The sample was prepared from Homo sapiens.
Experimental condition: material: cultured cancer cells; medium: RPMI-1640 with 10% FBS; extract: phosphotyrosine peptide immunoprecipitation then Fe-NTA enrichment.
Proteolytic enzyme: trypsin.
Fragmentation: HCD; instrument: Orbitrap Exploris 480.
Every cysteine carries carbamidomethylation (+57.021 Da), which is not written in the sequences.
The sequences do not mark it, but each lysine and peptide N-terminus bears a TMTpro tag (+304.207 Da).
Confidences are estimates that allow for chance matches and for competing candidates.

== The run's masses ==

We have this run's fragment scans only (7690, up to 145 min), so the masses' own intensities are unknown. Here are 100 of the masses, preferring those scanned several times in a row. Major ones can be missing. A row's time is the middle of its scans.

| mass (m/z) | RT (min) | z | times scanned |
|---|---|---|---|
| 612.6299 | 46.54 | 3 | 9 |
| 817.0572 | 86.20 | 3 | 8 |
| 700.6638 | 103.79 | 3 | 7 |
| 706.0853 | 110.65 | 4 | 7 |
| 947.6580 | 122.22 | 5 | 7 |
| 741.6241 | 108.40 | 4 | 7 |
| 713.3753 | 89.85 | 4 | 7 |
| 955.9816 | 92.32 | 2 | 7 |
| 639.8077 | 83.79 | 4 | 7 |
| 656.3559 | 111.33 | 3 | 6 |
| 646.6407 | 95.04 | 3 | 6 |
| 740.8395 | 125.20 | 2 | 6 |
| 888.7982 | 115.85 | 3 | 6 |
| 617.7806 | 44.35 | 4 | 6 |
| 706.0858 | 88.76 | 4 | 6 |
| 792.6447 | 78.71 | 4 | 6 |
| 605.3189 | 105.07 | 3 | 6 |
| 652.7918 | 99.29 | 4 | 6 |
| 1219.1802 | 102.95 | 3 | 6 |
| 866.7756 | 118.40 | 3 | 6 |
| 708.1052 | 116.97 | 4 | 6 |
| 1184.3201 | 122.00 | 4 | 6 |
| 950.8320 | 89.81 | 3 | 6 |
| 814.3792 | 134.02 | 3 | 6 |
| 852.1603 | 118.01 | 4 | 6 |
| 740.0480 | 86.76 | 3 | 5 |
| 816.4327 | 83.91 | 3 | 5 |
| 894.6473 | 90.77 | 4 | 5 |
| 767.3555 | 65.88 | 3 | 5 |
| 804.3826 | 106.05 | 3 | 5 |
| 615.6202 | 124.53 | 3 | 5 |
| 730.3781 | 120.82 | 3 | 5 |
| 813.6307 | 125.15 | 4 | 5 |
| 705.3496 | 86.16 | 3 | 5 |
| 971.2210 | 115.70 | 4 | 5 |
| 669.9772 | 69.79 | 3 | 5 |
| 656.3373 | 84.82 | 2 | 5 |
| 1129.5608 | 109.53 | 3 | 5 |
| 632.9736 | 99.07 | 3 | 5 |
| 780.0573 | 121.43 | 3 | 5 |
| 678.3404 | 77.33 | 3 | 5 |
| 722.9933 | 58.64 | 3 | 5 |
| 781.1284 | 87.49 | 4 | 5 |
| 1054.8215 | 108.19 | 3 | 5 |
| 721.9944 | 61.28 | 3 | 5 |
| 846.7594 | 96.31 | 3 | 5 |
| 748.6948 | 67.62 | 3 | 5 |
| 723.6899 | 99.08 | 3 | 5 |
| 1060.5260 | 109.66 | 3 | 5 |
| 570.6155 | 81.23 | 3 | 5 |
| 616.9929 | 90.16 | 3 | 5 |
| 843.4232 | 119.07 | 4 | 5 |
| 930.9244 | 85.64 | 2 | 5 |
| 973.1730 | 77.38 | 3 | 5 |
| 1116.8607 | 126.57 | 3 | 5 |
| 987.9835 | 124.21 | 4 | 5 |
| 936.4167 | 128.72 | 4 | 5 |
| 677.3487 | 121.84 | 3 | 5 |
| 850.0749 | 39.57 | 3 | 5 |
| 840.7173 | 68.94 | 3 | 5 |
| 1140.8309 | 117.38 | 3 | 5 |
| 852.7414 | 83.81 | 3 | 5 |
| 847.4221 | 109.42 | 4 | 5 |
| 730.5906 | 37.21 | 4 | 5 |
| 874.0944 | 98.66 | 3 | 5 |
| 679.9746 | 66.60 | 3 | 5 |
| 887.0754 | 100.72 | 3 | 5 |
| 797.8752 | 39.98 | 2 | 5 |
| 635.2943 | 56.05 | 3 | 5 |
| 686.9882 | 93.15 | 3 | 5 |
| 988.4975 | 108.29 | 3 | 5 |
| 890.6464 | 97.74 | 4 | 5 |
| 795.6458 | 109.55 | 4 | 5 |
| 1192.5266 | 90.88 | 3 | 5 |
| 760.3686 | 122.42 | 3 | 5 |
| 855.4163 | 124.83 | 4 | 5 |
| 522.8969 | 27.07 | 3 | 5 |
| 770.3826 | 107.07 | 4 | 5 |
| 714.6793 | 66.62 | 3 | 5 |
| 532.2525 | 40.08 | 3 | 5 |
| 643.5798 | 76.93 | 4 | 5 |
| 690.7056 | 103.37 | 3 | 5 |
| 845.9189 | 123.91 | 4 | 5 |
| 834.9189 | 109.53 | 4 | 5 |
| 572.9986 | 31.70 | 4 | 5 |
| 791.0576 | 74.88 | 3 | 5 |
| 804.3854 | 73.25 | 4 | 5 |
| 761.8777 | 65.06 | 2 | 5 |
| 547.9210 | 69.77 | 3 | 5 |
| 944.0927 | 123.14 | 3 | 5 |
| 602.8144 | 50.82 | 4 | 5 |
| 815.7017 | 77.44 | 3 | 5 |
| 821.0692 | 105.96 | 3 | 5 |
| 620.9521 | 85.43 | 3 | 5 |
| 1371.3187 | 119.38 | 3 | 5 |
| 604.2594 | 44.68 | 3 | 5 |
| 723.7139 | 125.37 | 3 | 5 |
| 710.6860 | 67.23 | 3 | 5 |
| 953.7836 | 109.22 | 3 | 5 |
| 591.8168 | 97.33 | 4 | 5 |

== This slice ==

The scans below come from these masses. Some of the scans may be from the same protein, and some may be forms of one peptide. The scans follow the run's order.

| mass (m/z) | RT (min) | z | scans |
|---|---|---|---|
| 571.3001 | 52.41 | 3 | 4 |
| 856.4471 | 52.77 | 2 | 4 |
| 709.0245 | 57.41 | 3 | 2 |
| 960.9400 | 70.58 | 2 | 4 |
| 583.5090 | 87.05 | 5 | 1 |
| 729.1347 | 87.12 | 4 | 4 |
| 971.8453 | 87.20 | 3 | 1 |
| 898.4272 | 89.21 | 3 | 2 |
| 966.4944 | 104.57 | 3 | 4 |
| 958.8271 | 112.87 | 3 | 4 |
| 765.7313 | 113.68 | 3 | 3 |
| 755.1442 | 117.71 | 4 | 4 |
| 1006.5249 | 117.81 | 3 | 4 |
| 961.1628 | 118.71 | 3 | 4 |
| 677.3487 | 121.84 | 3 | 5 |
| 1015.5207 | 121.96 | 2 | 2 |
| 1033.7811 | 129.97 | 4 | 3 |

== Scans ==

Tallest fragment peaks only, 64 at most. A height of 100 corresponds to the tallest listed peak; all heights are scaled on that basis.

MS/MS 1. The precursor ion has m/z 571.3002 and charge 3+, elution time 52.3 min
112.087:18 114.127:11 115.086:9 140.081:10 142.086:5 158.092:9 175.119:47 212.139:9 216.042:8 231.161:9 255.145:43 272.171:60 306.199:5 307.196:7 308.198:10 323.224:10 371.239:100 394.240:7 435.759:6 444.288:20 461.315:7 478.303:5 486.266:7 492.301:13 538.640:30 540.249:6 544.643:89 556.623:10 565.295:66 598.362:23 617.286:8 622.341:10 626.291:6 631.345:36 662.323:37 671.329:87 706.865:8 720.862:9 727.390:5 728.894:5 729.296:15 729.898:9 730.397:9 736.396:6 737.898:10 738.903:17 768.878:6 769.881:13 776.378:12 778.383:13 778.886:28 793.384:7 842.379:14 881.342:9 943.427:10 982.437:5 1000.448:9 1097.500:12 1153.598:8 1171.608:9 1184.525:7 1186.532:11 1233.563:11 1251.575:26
Top hit: RPGPGTLY(ph)DVPR, 0.99
Annotated peaks: Imm-R-NH3 (112.087) | y(1)-NH3 (158.092) | y(1) (175.119) | Imm-Y(ph) (216.042) | b(1)++ (231.161) | y(2)-NH3 (255.145) | y(2) (272.171) | b(3)++ (308.198) | y(3) (371.239) | b(6)++ (435.759) | b(1) (461.315) | y(4) (486.266) | b(7)++ (492.301) | p-H3PO4+++ (538.640) | y(9)-H2O++ (540.249) | p-H2O+++ (565.295) | b(3)-NH3 (598.362) | y(11)-H2O++ (617.286) | y(11)++ (626.291) | b(9)-H2O++ (662.323) | b(9)++ (671.329) | b(10)++ (720.862) | y(5) (729.296) | y(6) (842.379) | y(7) (943.427) | y(8)-H2O (982.437) | y(8) (1000.448) | y(9) (1097.500) | y(11)-H2O (1233.563) | y(11) (1251.575)

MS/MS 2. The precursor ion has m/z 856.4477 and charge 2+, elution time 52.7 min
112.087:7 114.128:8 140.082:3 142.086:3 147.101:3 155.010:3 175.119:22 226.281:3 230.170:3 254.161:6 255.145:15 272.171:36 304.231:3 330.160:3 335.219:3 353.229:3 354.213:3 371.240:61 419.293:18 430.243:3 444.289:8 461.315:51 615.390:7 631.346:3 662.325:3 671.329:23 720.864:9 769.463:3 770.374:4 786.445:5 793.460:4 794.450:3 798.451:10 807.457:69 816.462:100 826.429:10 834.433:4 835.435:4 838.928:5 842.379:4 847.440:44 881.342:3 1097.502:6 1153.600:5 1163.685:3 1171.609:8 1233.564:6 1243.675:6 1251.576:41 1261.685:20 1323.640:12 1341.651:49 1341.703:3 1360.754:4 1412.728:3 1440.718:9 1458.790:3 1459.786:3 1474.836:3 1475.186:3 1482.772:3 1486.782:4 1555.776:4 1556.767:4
Same neutral mass as scan 1, in a different charge state and at about the same time. Recurring here: scan 1's b(9)++, b(10)++, y(1), y(2), y(3), y(6), y(9) and y(11).
Top hit: RPGPGTLY(ph)DVPR, 0.90 or RPGPGT(ph)LYDVPR, 0.05
Annotated peaks (top candidate): Imm-R-NH3 (112.087) | y(1) (175.119) | y(2)-H2O (254.161) | y(2)-NH3 (255.145) | y(2) (272.171) | y(3)-H2O (353.229) | y(3)-NH3 (354.213) | y(3) (371.240) | b(1) (461.315) | b(3) (615.390) | b(9)-H2O++ (662.325) | b(9)++ (671.329) | b(10)++ (720.864) | b(5) (769.463) | p-H3PO4++ (807.457) | y(6) (842.379) | p-H2O++ (847.440) | y(9) (1097.502) | y(11)-H2O (1233.564) | y(11) (1251.576) | b(9)-H2O (1323.640) | b(9) (1341.651) | a(10) (1412.728) | b(10) (1440.718)

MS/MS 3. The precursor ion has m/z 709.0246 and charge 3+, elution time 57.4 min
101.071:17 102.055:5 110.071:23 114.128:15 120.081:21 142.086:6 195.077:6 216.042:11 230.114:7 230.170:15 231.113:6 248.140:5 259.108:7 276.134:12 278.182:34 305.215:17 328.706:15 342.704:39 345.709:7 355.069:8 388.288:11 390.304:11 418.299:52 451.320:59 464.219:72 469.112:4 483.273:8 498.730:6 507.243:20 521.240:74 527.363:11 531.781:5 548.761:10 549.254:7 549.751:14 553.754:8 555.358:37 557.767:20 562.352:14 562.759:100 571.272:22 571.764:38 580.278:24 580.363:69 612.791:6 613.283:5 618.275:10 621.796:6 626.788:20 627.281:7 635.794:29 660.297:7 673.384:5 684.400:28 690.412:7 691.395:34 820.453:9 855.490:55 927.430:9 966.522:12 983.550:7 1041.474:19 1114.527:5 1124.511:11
Top hit: LHEY(ph)NTQFQEK, 0.99
Annotated peaks: Imm-Q (101.071) | Imm-E (102.055) | Imm-H (110.071) | Imm-F (120.081) | Imm-Y(ph) (216.042) | internal TQ (230.114) | internal QF-CO (248.140) | internal QF (276.134) | b(2)++ (278.182) | cleaved tag (305.215) | b(3)++ (342.704) | y(3)-H2O++ (345.709) | a(1) (390.304) | b(1) (418.299) | y(1) (451.320) | b(4)++ (464.219) | y(5)-H2O++ (483.273) | b(5)++ (521.240) | a(2) (527.363) | b(2) (555.358) | y(2)-H2O (562.352) | b(6)-H2O++ (562.759) | b(6)++ (571.764) | y(2) (580.363) | b(7)-H2O++ (626.788) | b(7)-NH3++ (627.281) | b(7)++ (635.794) | b(3) (684.400) | y(3)-H2O (690.412) | y(3)-NH3 (691.395) | y(4) (855.490) | b(4) (927.430) | y(5)-NH3 (966.522) | y(5) (983.550) | b(5) (1041.474) | b(6)-H2O (1124.511)

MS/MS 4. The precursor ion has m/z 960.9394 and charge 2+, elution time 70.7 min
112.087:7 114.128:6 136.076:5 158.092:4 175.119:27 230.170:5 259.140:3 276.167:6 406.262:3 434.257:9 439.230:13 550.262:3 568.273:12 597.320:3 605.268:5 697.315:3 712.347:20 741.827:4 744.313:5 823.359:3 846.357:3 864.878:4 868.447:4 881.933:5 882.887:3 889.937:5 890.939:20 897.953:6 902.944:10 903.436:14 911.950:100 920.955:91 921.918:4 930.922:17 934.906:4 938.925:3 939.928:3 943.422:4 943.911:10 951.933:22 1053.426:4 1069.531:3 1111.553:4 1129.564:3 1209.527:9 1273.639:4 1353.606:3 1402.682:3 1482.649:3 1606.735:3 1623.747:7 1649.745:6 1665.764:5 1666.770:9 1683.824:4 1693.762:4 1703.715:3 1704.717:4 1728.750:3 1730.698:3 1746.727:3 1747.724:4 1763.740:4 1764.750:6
Top hit: EYDRLY(ph)EEYTR, 0.99
Annotated peaks: Imm-R-NH3 (112.087) | Imm-Y (136.076) | y(1)-NH3 (158.092) | y(1) (175.119) | y(2)-NH3 (259.140) | y(2) (276.167) | a(1) (406.262) | b(1) (434.257) | y(3) (439.230) | y(4)-H2O (550.262) | y(4) (568.273) | b(2) (597.320) | y(8)++ (605.268) | y(5) (697.315) | b(3) (712.347) | b(8)++ (741.827) | y(10)++ (744.313) | b(9)++ (823.359) | b(10)-H2O++ (864.878) | b(4) (868.447) | p-H3PO4++ (911.950) | p-H2O++ (951.933) | y(7) (1053.426) | y(8) (1209.527) | b(7) (1353.606) | b(8) (1482.649) | b(10)-H2O (1728.750)

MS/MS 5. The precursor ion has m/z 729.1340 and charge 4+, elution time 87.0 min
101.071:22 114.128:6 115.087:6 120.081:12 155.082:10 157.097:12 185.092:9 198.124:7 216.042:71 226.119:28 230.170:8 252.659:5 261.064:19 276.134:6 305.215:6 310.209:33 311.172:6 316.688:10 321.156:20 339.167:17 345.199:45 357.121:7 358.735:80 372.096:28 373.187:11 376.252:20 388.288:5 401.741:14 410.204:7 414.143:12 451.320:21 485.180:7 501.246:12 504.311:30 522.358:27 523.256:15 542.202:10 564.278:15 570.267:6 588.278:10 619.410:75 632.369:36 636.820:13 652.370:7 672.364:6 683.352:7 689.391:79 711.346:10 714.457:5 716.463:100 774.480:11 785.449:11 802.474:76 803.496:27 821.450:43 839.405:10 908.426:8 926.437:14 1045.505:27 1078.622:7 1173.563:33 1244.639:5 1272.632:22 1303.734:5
Top hit: AQQGLY(ph)QVPGPSPQFQSPPAK, 0.99
Annotated peaks: Imm-Q (101.071) | Imm-F (120.081) | internal PG (155.082) | internal PS-CO (157.097) | internal PS (185.092) | internal PQ-CO (198.124) | Imm-Y(ph) (216.042) | internal PQ (226.119) | internal QF (276.134) | cleaved tag (305.215) | y(3)++ (310.209) | internal PGPS (339.167) | internal LY(ph) (357.121) | y(4)++ (358.735) | internal Y(ph)Q (372.096) | internal PQF (373.187) | b(1) (376.252) | internal PSPQ (410.204) | internal GLY(ph) (414.143) | y(1) (451.320) | internal LY(ph)Q (485.180) | internal PQFQ (501.246) | b(2) (504.311) | y(2) (522.358) | internal QGLY(ph) (542.202) | internal PGPSPQ (564.278) | internal PQFQS (588.278) | y(3) (619.410) | b(3) (632.369) | y(9)++ (652.370) | b(4)-NH3 (672.364) | b(4) (689.391) | y(4) (716.463) | a(5) (774.480) | b(5)-NH3 (785.449) | b(5) (802.474) | y(5) (803.496) | y(13)++ (821.450) | b(6) (1045.505) | y(7) (1078.622) | b(7) (1173.563) | a(8) (1244.639) | b(8) (1272.632) | y(9) (1303.734)

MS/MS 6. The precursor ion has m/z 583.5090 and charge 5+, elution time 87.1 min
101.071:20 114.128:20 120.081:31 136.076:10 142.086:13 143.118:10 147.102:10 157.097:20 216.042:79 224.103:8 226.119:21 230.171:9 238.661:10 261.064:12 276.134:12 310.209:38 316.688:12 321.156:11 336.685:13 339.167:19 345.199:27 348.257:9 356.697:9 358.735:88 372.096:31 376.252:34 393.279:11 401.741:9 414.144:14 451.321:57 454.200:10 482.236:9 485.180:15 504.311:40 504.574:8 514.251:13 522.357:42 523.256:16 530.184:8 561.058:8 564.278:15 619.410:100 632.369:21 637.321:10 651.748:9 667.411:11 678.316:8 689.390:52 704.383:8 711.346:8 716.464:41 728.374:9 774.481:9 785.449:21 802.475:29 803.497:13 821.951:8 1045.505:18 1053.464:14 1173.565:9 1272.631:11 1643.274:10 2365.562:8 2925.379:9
The same neutral mass as scan 5, in a different charge state and at about the same time. The peaks in common include scan 5's b(8), y(1), y(2), y(3), y(3)++, y(4), y(4)++ and y(5).
Top hit: AQQGLY(ph)QVPGPSPQFQSPPAK, 0.99
Annotated peaks: Imm-Q (101.071) | Imm-F (120.081) | Imm-Y (136.076) | Imm-Y(ph) (216.042) | internal PQ (226.119) | internal QF (276.134) | y(3)++ (310.209) | internal PGPS (339.167) | a(1) (348.257) | y(4)++ (358.735) | internal Y(ph)Q (372.096) | b(1) (376.252) | internal GLY(ph) (414.144) | y(1) (451.321) | internal LY(ph)Q (485.180) | b(2) (504.311) | y(2) (522.357) | internal PGPSPQ (564.278) | y(3) (619.410) | b(3) (632.369) | b(4) (689.390) | y(4) (716.464) | a(5) (774.481) | b(5)-NH3 (785.449) | b(5) (802.475) | y(5) (803.497) | b(6) (1045.505) | b(7) (1173.565) | b(8) (1272.631)

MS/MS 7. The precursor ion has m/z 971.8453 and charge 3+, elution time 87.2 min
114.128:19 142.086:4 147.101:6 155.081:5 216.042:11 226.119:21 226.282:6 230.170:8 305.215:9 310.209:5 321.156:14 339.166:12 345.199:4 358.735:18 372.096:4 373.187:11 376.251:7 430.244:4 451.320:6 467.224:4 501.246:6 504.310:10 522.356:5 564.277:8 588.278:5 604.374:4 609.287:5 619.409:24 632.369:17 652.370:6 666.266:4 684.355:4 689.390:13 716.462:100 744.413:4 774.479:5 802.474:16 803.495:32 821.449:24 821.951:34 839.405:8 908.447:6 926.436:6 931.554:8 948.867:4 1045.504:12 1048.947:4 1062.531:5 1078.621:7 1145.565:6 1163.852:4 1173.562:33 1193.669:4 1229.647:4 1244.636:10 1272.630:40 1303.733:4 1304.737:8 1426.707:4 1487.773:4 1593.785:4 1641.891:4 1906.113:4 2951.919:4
Same neutral mass as scan 6, at another charge and at about the same time. The peaks in common include scan 6's b(8), y(1), y(2), y(3), y(3)++, y(4), y(4)++ and y(5).
Top hit: AQQGLY(ph)QVPGPSPQFQSPPAK, 0.99
Annotated peaks: internal PG (155.081) | Imm-Y(ph) (216.042) | internal PQ (226.119) | cleaved tag (305.215) | y(3)++ (310.209) | internal PGPS (339.166) | y(4)++ (358.735) | internal Y(ph)Q (372.096) | internal PQF (373.187) | b(1) (376.251) | y(1) (451.320) | internal PQFQ (501.246) | b(2) (504.310) | y(2) (522.356) | internal PGPSPQ (564.277) | internal PQFQS (588.278) | a(3) (604.374) | y(3) (619.409) | b(3) (632.369) | y(9)++ (652.370) | b(4) (689.390) | y(4) (716.462) | y(11)++ (744.413) | a(5) (774.479) | b(5) (802.474) | y(5) (803.495) | y(13)++ (821.449) | y(13)++ isotope (821.951) | y(6) (931.554) | b(6) (1045.504) | y(7) (1078.621) | a(7) (1145.565) | b(7) (1173.562) | a(8) (1244.636) | b(8) (1272.630) | y(9) (1303.733) | b(10) (1426.707) | y(13) (1641.891)

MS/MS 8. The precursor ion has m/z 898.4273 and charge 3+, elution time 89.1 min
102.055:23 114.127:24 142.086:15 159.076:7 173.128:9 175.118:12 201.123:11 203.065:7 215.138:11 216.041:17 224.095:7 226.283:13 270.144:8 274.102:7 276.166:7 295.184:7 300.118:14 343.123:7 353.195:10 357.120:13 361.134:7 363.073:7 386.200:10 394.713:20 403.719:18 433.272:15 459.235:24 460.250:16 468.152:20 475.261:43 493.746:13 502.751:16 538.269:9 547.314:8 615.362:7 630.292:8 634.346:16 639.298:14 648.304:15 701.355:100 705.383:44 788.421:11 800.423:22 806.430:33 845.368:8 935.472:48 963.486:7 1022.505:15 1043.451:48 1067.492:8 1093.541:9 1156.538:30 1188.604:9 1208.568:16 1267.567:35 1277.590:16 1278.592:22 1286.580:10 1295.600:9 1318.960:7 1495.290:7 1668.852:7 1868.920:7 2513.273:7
Top hit: QNSATESADSIEIY(ph)VPEAQTR, 0.99
Annotated peaks: Imm-E (102.055) | internal SA (159.076) | internal SI-CO (173.128) | y(1) (175.118) | internal SI (201.123) | internal DS (203.065) | Imm-Y(ph) (216.041) | internal SAD (274.102) | y(2) (276.166) | internal IY(ph) (357.120) | internal SADS (361.134) | b(1) (433.272) | y(4) (475.261) | b(2) (547.314) | b(3) (634.346) | y(6) (701.355) | b(4) (705.383) | b(5)-H2O (788.421) | y(7) (800.423) | b(5) (806.430) | b(6) (935.472) | b(7) (1022.505) | y(8) (1043.451) | b(8) (1093.541) | y(9) (1156.538) | b(9) (1208.568) | y(10)-H2O (1267.567) | b(10)-H2O (1277.590) | b(10)-H2O isotope (1278.592) | b(10) (1295.600)

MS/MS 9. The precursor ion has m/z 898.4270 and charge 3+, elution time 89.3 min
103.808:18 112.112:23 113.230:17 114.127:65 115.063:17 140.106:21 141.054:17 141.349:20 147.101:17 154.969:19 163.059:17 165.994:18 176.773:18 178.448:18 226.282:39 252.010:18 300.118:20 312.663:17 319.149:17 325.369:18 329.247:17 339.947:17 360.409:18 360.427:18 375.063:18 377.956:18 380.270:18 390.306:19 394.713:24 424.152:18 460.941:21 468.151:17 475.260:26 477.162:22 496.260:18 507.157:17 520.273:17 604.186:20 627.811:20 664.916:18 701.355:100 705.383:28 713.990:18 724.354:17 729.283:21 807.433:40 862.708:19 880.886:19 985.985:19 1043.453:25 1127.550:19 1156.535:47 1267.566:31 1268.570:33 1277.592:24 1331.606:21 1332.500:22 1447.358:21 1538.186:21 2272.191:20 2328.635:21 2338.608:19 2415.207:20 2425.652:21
Same precursor as scan 8 and at about the same time. The peaks in common include scan 8's b(4), y(4), y(6), y(8) and y(9).
Top hit: QNSATESADSIEIY(ph)VPEAQTR, 0.90
Annotated peaks: y(4) (475.260) | y(6) (701.355) | b(4) (705.383) | y(8) (1043.453) | y(9) (1156.535) | y(10)-H2O (1267.566) | y(10)-H2O isotope (1268.570) | b(10)-H2O (1277.592)

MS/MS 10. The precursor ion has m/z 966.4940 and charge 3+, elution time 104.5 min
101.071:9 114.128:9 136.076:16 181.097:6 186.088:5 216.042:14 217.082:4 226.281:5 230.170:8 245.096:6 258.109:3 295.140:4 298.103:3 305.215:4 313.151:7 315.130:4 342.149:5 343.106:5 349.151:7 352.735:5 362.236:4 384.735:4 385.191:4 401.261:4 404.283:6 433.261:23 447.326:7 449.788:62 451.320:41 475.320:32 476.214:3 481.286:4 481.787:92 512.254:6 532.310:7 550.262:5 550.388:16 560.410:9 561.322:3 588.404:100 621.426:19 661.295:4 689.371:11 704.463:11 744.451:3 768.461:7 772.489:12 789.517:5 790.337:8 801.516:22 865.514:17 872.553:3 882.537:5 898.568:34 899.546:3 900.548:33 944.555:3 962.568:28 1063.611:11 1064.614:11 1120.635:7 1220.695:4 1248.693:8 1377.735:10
Top hit: GLLPSQYGQEVYDT(ph)PPM(ox)AVK, 0.85 or GLLPSQYGQEVY(ph)DTPPM(ox)AVK, 0.10
Annotated peaks (top candidate): Imm-Q (101.071) | Imm-Y (136.076) | internal GQ (186.088) | internal PM(ox) (245.096) | internal QE (258.109) | internal PSQ-H2O (295.140) | cleaved tag (305.215) | internal PSQ (313.151) | internal GQE (315.130) | internal PPM(ox) (342.149) | internal QYG (349.151) | y(4)-CH4SO++ (352.735) | b(1) (362.236) | y(4)++ (384.735) | y(5)-CH4SO++ (401.261) | y(5)++ (433.261) | a(2) (447.326) | y(6)-CH4SO++ (449.788) | y(1) (451.320) | b(2) (475.320) | internal PSQY (476.214) | y(6)++ (481.787) | internal PPM(ox)AV (512.254) | y(2) (550.388) | a(3) (560.410) | b(3) (588.404) | y(3) (621.426) | internal PSQYGQ (661.295) | y(4)-CH4SO (704.463) | y(4) (768.461) | b(5) (772.489) | y(5)-CH4SO (801.516) | y(5) (865.514) | a(6) (872.553) | b(6)-H2O (882.537) | y(6)-CH4SO (898.568) | b(6) (900.548) | y(6) (962.568) | b(7) (1063.611) | b(7) isotope (1064.614) | b(8) (1120.635) | a(9) (1220.695) | b(9) (1248.693) | b(10) (1377.735)

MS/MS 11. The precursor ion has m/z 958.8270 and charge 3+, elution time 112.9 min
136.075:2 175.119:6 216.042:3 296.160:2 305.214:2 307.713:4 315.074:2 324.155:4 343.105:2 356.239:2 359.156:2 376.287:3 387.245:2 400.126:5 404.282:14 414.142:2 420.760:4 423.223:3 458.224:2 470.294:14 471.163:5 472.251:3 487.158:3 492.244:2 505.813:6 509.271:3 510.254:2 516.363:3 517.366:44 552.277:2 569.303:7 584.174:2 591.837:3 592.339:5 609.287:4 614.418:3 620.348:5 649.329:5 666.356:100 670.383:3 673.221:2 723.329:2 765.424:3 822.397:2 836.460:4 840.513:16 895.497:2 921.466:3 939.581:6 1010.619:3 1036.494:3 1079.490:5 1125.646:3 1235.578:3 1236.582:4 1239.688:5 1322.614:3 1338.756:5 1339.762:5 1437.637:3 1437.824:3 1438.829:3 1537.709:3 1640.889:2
Top hit: VLPPEVADGGVVDSGVY(ph)AVPPPAER, 0.99
Annotated peaks: Imm-Y (136.075) | y(1) (175.119) | Imm-Y(ph) (216.042) | cleaved tag (305.214) | internal Y(ph)A (315.074) | internal PPE (324.155) | internal VY(ph) (343.105) | internal VDSG (359.156) | a(1) (376.287) | internal GVY(ph) (400.126) | b(1) (404.282) | internal VY(ph)A (414.142) | internal PPEV (423.223) | internal GVY(ph)A (471.163) | y(4) (472.251) | internal SGVY(ph) (487.158) | internal PPPAE (492.244) | b(2) (517.366) | y(5)-NH3 (552.277) | y(5) (569.303) | y(11)-H2O++ (609.287) | b(3) (614.418) | y(6)-NH3 (649.329) | y(6) (666.356) | y(7) (765.424) | y(8) (836.460) | b(5) (840.513) | b(6) (939.581) | b(7) (1010.619) | y(9) (1079.490) | b(8) (1125.646) | y(11) (1235.578) | y(11) isotope (1236.582) | b(10) (1239.688) | y(12) (1322.614) | b(11) (1338.756) | b(11) isotope (1339.762) | y(13) (1437.637) | b(12) (1437.824) | b(12) isotope (1438.829)

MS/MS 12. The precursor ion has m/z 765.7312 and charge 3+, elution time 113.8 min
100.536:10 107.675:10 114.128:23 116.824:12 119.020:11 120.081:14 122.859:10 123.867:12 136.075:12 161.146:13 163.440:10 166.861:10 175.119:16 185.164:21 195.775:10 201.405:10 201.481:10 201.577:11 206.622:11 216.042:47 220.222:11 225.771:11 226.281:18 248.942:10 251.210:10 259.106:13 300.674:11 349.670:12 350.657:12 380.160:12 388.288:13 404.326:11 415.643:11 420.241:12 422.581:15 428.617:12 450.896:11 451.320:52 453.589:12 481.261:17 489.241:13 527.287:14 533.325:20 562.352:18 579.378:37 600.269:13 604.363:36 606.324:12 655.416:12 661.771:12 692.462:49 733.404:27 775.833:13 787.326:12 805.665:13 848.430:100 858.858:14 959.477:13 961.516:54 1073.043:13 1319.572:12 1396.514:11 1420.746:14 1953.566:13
Top hit: DLAEDLY(ph)DGQVLQK, 0.99
Annotated peaks: Imm-Y (136.075) | Imm-Y(ph) (216.042) | b(1) (420.241) | y(1) (451.320) | b(2) (533.325) | y(2)-NH3 (562.352) | y(2) (579.378) | b(3) (604.363) | y(3) (692.462) | b(4) (733.404) | b(5) (848.430) | b(6) (961.516) | b(8) (1319.572)

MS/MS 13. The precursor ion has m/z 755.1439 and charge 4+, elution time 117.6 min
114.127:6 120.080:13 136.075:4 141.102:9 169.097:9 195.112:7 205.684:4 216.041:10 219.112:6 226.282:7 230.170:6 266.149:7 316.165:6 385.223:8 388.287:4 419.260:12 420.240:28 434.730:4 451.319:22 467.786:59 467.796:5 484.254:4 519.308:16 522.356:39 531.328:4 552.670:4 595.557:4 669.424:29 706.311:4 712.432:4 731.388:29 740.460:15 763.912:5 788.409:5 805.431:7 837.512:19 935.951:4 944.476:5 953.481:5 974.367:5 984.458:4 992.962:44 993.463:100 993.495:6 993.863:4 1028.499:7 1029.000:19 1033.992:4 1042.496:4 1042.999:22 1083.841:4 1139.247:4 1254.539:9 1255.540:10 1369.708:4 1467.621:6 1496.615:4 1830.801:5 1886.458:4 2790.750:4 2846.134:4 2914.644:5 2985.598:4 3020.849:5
Top hit: DVPDGPLLREETY(ph)DVPPAFAK, 0.95 or DVPDGPLLREET(ph)YDVPPAFAK, 0.05
Annotated peaks (top candidate): Imm-F (120.080) | Imm-Y (136.075) | internal PA-CO (141.102) | internal PA (169.097) | internal PP (195.112) | Imm-Y(ph) (216.041) | internal AF (219.112) | internal PPA (266.149) | internal PAF (316.165) | y(5)++ (419.260) | b(1) (420.240) | y(1) (451.319) | y(6)++ (467.786) | internal PPAFA (484.254) | b(2) (519.308) | y(2) (522.356) | y(3) (669.424) | b(4) (731.388) | y(4) (740.460) | b(5) (788.409) | y(5) (837.512) | b(14)++ (992.962) | b(14)++ isotope (993.463) | b(15)-NH3++ (1033.992) | b(15)++ (1042.496)

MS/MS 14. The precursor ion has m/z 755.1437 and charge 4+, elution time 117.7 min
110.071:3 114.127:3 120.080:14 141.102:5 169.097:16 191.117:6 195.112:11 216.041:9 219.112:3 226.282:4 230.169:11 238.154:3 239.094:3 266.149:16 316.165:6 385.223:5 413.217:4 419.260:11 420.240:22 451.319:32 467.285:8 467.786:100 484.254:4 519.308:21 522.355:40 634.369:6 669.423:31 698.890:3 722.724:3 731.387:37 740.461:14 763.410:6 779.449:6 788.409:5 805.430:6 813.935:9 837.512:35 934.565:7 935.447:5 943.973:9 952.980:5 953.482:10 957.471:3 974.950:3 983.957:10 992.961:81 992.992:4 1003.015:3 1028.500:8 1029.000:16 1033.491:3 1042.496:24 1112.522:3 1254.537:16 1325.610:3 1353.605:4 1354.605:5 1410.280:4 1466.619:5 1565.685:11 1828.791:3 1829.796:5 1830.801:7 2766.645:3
The same precursor as scan 13 and at about the same time. Shared peaks include that scan's b(15)++, y(1), y(2), y(3), y(4), y(5), y(5)++ and y(6)++.
Top hit: DVPDGPLLREETY(ph)DVPPAFAK, 0.98
Annotated peaks: Imm-F (120.080) | internal PA-CO (141.102) | internal PA (169.097) | internal AF-CO (191.117) | internal PP (195.112) | Imm-Y(ph) (216.041) | internal AF (219.112) | internal PPA (266.149) | internal PAF (316.165) | internal PPAF (413.217) | y(5)++ (419.260) | b(1) (420.240) | y(1) (451.319) | y(6)++ (467.786) | internal PPAFA (484.254) | b(2) (519.308) | y(2) (522.355) | b(9)++ (634.369) | y(3) (669.423) | b(10)++ (698.890) | b(4) (731.387) | y(4) (740.461) | b(11)++ (763.410) | b(5) (788.409) | b(12)++ (813.935) | y(5) (837.512) | y(6) (934.565) | b(13)++ (935.447) | b(14)-H2O++ (983.957) | b(14)++ (992.961) | b(15)-H2O++ (1033.491) | b(15)++ (1042.496)

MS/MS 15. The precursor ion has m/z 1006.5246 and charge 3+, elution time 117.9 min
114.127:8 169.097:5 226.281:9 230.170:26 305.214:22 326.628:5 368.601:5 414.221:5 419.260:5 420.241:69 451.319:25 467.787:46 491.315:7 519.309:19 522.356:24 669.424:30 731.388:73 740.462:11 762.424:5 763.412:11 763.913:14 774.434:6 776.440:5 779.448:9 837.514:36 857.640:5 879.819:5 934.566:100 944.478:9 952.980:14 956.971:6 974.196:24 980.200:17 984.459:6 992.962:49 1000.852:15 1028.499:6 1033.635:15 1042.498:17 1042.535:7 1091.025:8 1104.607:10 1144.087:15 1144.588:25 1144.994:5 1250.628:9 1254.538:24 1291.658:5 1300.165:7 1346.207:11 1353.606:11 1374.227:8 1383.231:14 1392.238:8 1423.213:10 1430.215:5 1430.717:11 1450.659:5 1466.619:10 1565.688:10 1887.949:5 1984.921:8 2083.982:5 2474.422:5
The same neutral mass as scan 13, at another charge and at about the same time. The peaks in common include that scan's b(15)++, y(1), y(2), y(3), y(4), y(5), y(5)++ and y(6)++.
Top hit: DVPDGPLLREETY(ph)DVPPAFAK, 0.99
Annotated peaks: internal PA (169.097) | cleaved tag (305.214) | y(5)++ (419.260) | b(1) (420.241) | y(1) (451.319) | y(6)++ (467.787) | a(2) (491.315) | b(2) (519.309) | y(2) (522.356) | y(3) (669.424) | b(4) (731.388) | y(4) (740.462) | b(11)++ (763.412) | b(11)++ isotope (763.913) | y(5) (837.514) | y(6) (934.566) | b(14)++ (992.962) | p-NH3+++ (1000.852) | y(7) (1033.635) | b(15)++ (1042.498) | b(16)++ (1091.025) | y(17)++ (1144.087) | y(17)++ isotope (1144.588) | b(14) (1984.921) | b(15) (2083.982)

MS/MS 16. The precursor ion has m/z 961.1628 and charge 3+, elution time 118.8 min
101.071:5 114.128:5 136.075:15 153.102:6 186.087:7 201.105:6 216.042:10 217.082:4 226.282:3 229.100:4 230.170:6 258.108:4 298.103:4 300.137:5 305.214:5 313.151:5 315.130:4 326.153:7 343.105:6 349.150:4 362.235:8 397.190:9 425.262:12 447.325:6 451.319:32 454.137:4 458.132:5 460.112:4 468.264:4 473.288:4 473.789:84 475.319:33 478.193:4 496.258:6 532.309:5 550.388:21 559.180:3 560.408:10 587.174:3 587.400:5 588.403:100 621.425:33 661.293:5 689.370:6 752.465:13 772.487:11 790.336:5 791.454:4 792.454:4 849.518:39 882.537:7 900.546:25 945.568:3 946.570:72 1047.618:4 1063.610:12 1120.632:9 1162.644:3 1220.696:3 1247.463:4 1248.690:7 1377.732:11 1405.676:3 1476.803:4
Against scan 10, the neutral mass is about 15.99 Da lighter. The peaks in common include scan 10's b(6), b(7), b(8), b(9), b(10), y(1), y(2) and y(3). Moved by the same mass, divided by the ion's charge: that scan's y(4) to 752.465, y(5) to 849.518, y(5)++ to 425.262, y(6) to 946.570, y(6)++ to 473.789.
Top hit: GLLPSQYGQEVY(ph)DTPPMAVK, 0.99
Annotated peaks: Imm-Q (101.071) | Imm-Y (136.075) | internal GQ (186.087) | internal PM-CO (201.105) | Imm-Y(ph) (216.042) | internal DT (217.082) | internal PM (229.100) | internal QE (258.108) | internal PMA (300.137) | cleaved tag (305.214) | internal PSQ (313.151) | internal GQE (315.130) | internal PPM (326.153) | internal VY(ph) (343.105) | internal QYG (349.150) | b(1) (362.235) | internal PPMA (397.190) | y(5)++ (425.262) | a(2) (447.325) | y(1) (451.319) | internal VY(ph)D (458.132) | internal Y(ph)DT (460.112) | y(6)++ (473.789) | b(2) (475.319) | internal YGQE (478.193) | internal PPMAV (496.258) | y(2) (550.388) | internal VY(ph)DT (559.180) | a(3) (560.408) | internal EVY(ph)D (587.174) | b(3) (588.403) | y(3) (621.425) | internal PSQYGQ (661.293) | y(4) (752.465) | b(5) (772.487) | y(5) (849.518) | b(6)-H2O (882.537) | b(6) (900.546) | y(6) (946.570) | y(7) (1047.618) | b(7) (1063.610) | b(8) (1120.632) | y(8) (1162.644) | a(9) (1220.696) | b(9) (1248.690) | b(10) (1377.732) | y(9) (1405.676) | b(11) (1476.803)

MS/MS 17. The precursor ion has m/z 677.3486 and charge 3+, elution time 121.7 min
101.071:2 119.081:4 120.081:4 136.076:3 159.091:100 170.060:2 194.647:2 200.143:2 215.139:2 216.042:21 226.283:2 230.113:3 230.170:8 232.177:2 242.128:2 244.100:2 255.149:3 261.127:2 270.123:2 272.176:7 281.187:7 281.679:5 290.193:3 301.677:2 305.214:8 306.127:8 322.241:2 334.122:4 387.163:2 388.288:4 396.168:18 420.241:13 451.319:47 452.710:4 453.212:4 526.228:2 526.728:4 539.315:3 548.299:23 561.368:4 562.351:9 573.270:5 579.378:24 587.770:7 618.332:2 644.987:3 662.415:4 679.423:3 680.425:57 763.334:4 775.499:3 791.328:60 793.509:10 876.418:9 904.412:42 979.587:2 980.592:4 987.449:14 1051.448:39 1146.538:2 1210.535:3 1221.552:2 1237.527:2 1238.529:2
Top hit: DQY(ph)LM(ox)WLTQK, 0.99
Annotated peaks: Imm-Q (101.071) | Imm-Y (136.076) | Imm-W (159.091) | internal LT (215.139) | Imm-Y(ph) (216.042) | internal TQ (230.113) | internal LM(ox) (261.127) | y(2)-NH3++ (281.679) | y(2)++ (290.193) | cleaved tag (305.214) | internal M(ox)W-CO (306.127) | internal M(ox)W (334.122) | b(1) (420.241) | y(1) (451.319) | b(2) (548.299) | y(2)-H2O (561.368) | y(2)-NH3 (562.351) | y(2) (579.378) | y(3)-H2O (662.415) | y(3) (680.425) | a(3) (763.334) | y(4)-H2O (775.499) | b(3) (791.328) | y(4) (793.509) | a(4) (876.418) | b(4) (904.412) | y(5) (979.587) | b(5)-CH4SO (987.449) | b(5) (1051.448) | b(6) (1237.527) | b(6) isotope (1238.529)

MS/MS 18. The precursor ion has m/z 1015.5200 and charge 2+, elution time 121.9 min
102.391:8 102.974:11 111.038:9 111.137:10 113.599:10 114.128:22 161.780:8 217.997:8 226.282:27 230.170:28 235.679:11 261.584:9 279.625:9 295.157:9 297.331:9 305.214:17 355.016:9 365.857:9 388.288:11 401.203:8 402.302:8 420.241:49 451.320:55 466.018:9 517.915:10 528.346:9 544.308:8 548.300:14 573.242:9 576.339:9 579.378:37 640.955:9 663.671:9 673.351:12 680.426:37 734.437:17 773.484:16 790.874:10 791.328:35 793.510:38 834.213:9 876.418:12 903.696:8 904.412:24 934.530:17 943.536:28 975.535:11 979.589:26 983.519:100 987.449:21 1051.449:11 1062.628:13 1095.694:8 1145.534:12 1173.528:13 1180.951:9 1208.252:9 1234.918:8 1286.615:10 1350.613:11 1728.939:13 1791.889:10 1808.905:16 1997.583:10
Same neutral mass as scan 17, at another charge and at about the same time. The peaks in common include that scan's b(3), b(4), b(5), y(1), y(2), y(3), y(4) and y(5).
Top hit: DQY(ph)LM(ox)WLTQK, 0.99
Annotated peaks: cleaved tag (305.214) | b(1) (420.241) | y(1) (451.320) | b(2) (548.300) | y(2) (579.378) | y(3) (680.426) | b(3) (791.328) | y(4) (793.510) | a(4) (876.418) | b(4) (904.412) | y(5) (979.589) | p-CH4SO++ (983.519) | b(5)-CH4SO (987.449) | b(5) (1051.449) | y(6)-CH4SO (1062.628) | b(6)-CH4SO (1173.528) | b(7)-CH4SO (1286.615) | b(7) (1350.613)

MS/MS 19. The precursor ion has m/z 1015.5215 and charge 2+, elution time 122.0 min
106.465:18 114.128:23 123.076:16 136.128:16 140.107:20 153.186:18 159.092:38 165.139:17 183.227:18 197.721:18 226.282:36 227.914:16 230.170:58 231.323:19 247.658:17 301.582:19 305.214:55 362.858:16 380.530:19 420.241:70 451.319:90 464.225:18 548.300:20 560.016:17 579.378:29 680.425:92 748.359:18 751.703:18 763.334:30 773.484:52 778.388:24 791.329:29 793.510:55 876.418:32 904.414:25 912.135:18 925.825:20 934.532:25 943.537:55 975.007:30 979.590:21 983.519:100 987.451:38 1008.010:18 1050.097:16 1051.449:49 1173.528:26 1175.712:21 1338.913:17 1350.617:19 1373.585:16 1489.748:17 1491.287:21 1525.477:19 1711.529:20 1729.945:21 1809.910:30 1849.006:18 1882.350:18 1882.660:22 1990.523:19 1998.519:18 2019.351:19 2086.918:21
Same precursor as scan 18 and at about the same time. The peaks in common include that scan's b(4), b(5), b(7), y(1), y(2), y(3), y(4) and y(5).
Top hit: DQY(ph)LM(ox)WLTQK, 0.99
Annotated peaks: Imm-W (159.092) | cleaved tag (305.214) | b(1) (420.241) | y(1) (451.319) | b(2) (548.300) | y(2) (579.378) | y(3) (680.425) | a(3) (763.334) | b(3) (791.329) | y(4) (793.510) | a(4) (876.418) | b(4) (904.414) | y(5) (979.590) | p-CH4SO++ (983.519) | b(5)-CH4SO (987.451) | b(5) (1051.449) | b(6)-CH4SO (1173.528) | y(7)-CH4SO (1175.712) | b(7) (1350.617)

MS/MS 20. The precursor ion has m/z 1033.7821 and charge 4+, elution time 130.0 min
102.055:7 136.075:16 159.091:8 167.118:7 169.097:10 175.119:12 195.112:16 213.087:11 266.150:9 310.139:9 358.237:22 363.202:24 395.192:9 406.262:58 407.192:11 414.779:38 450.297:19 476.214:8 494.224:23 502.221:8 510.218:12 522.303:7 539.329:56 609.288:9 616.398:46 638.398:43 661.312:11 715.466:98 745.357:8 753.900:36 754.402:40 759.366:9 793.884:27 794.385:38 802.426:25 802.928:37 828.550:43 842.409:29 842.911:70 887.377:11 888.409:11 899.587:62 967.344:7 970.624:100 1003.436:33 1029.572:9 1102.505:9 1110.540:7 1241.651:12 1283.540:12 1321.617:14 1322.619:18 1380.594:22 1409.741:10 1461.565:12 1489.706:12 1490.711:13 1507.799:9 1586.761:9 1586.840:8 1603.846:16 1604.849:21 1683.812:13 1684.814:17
Top hit: TPLVLAAPPPDSPPAEDVYDVPPPAPDLY(ph)DVPPGLR, 0.85
Annotated peaks: Imm-E (102.055) | Imm-Y (136.075) | internal PP-CO (167.118) | internal AP (169.097) | y(1) (175.119) | internal PP (195.112) | internal PD (213.087) | internal APP (266.150) | internal PPD (310.139) | internal APPP (363.202) | internal PPAE (395.192) | b(1) (406.262) | internal PPPD (407.192) | internal PPPDS (494.224) | internal PPAED (510.218) | y(5)-NH3 (522.303) | y(5) (539.329) | internal PPAEDV (609.288) | b(3) (616.398) | y(6) (638.398) | y(11)++ (661.312) | b(4) (715.466) | y(13)++ (745.357) | y(14)++ (793.884) | y(14)++ isotope (794.385) | b(5) (828.550) | y(15)++ (842.409) | b(6) (899.587) | b(7) (970.624) | y(11) (1321.617) | y(11) isotope (1322.619) | y(13) (1489.706) | y(13) isotope (1490.711) | y(14) (1586.761) | y(15) (1683.812) | y(15) isotope (1684.814)

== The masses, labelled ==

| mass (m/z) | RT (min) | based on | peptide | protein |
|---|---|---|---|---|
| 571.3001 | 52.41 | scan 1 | RPGPGTLY(ph)DVPR | BCAR1 |
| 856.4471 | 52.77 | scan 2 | RPGPGTLY(ph)DVPR (site uncertain) | BCAR1 |
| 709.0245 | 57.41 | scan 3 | LHEY(ph)NTQFQEK | PIK3R1 |
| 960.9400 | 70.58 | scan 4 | EYDRLY(ph)EEYTR | PIK3R1 (or a close relative) |
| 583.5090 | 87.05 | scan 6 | AQQGLY(ph)QVPGPSPQFQSPPAK | BCAR1 |
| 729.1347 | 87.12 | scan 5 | AQQGLY(ph)QVPGPSPQFQSPPAK | BCAR1 |
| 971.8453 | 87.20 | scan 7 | AQQGLY(ph)QVPGPSPQFQSPPAK | BCAR1 |
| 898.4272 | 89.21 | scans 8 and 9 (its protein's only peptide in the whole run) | QNSATESADSIEIY(ph)VPEAQTR | DLGAP4 (rests on one peptide) |
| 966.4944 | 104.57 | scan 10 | GLLPSQYGQEVYDT(ph)PPM(ox)AVK (site uncertain) | BCAR1 |
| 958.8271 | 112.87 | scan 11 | VLPPEVADGGVVDSGVY(ph)AVPPPAER | BCAR1 |
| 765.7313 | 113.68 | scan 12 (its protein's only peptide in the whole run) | DLAEDLY(ph)DGQVLQK | PARVA (rests on one peptide) |
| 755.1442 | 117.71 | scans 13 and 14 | DVPDGPLLREETY(ph)DVPPAFAK | BCAR1 |
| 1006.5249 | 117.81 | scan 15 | DVPDGPLLREETY(ph)DVPPAFAK | BCAR1 |
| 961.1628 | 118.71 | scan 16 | GLLPSQYGQEVY(ph)DTPPMAVK | BCAR1 |
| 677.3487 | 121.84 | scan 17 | DQY(ph)LM(ox)WLTQK | PIK3R1 |
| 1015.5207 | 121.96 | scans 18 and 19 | DQY(ph)LM(ox)WLTQK | PIK3R1 |
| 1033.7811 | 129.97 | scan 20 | TPLVLAAPPPDSPPAEDVYDVPPPAPDLY(ph)DVPPGLR | BCAR1 |

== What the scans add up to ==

- Scans 1, 2, 5, 6, 7, 10, 11, 13, 14, 15, 16 and 20: 6 peptides of Breast cancer anti-estrogen resistance protein 1 (BCAR1, P56945). These scans cover residues 123-143, 256-275, 315-335, 344-391 and 394-418 of its 870 residues.
- Scans 3, 4, 17, 18 and 19: 3 peptides of Phosphatidylinositol 3-kinase regulatory subunit alpha (PIK3R1, P27986). These scans cover residues 449-459, 462-472 and 578-587 of its 724 residues. 1 of the peptides could also come from a close relative.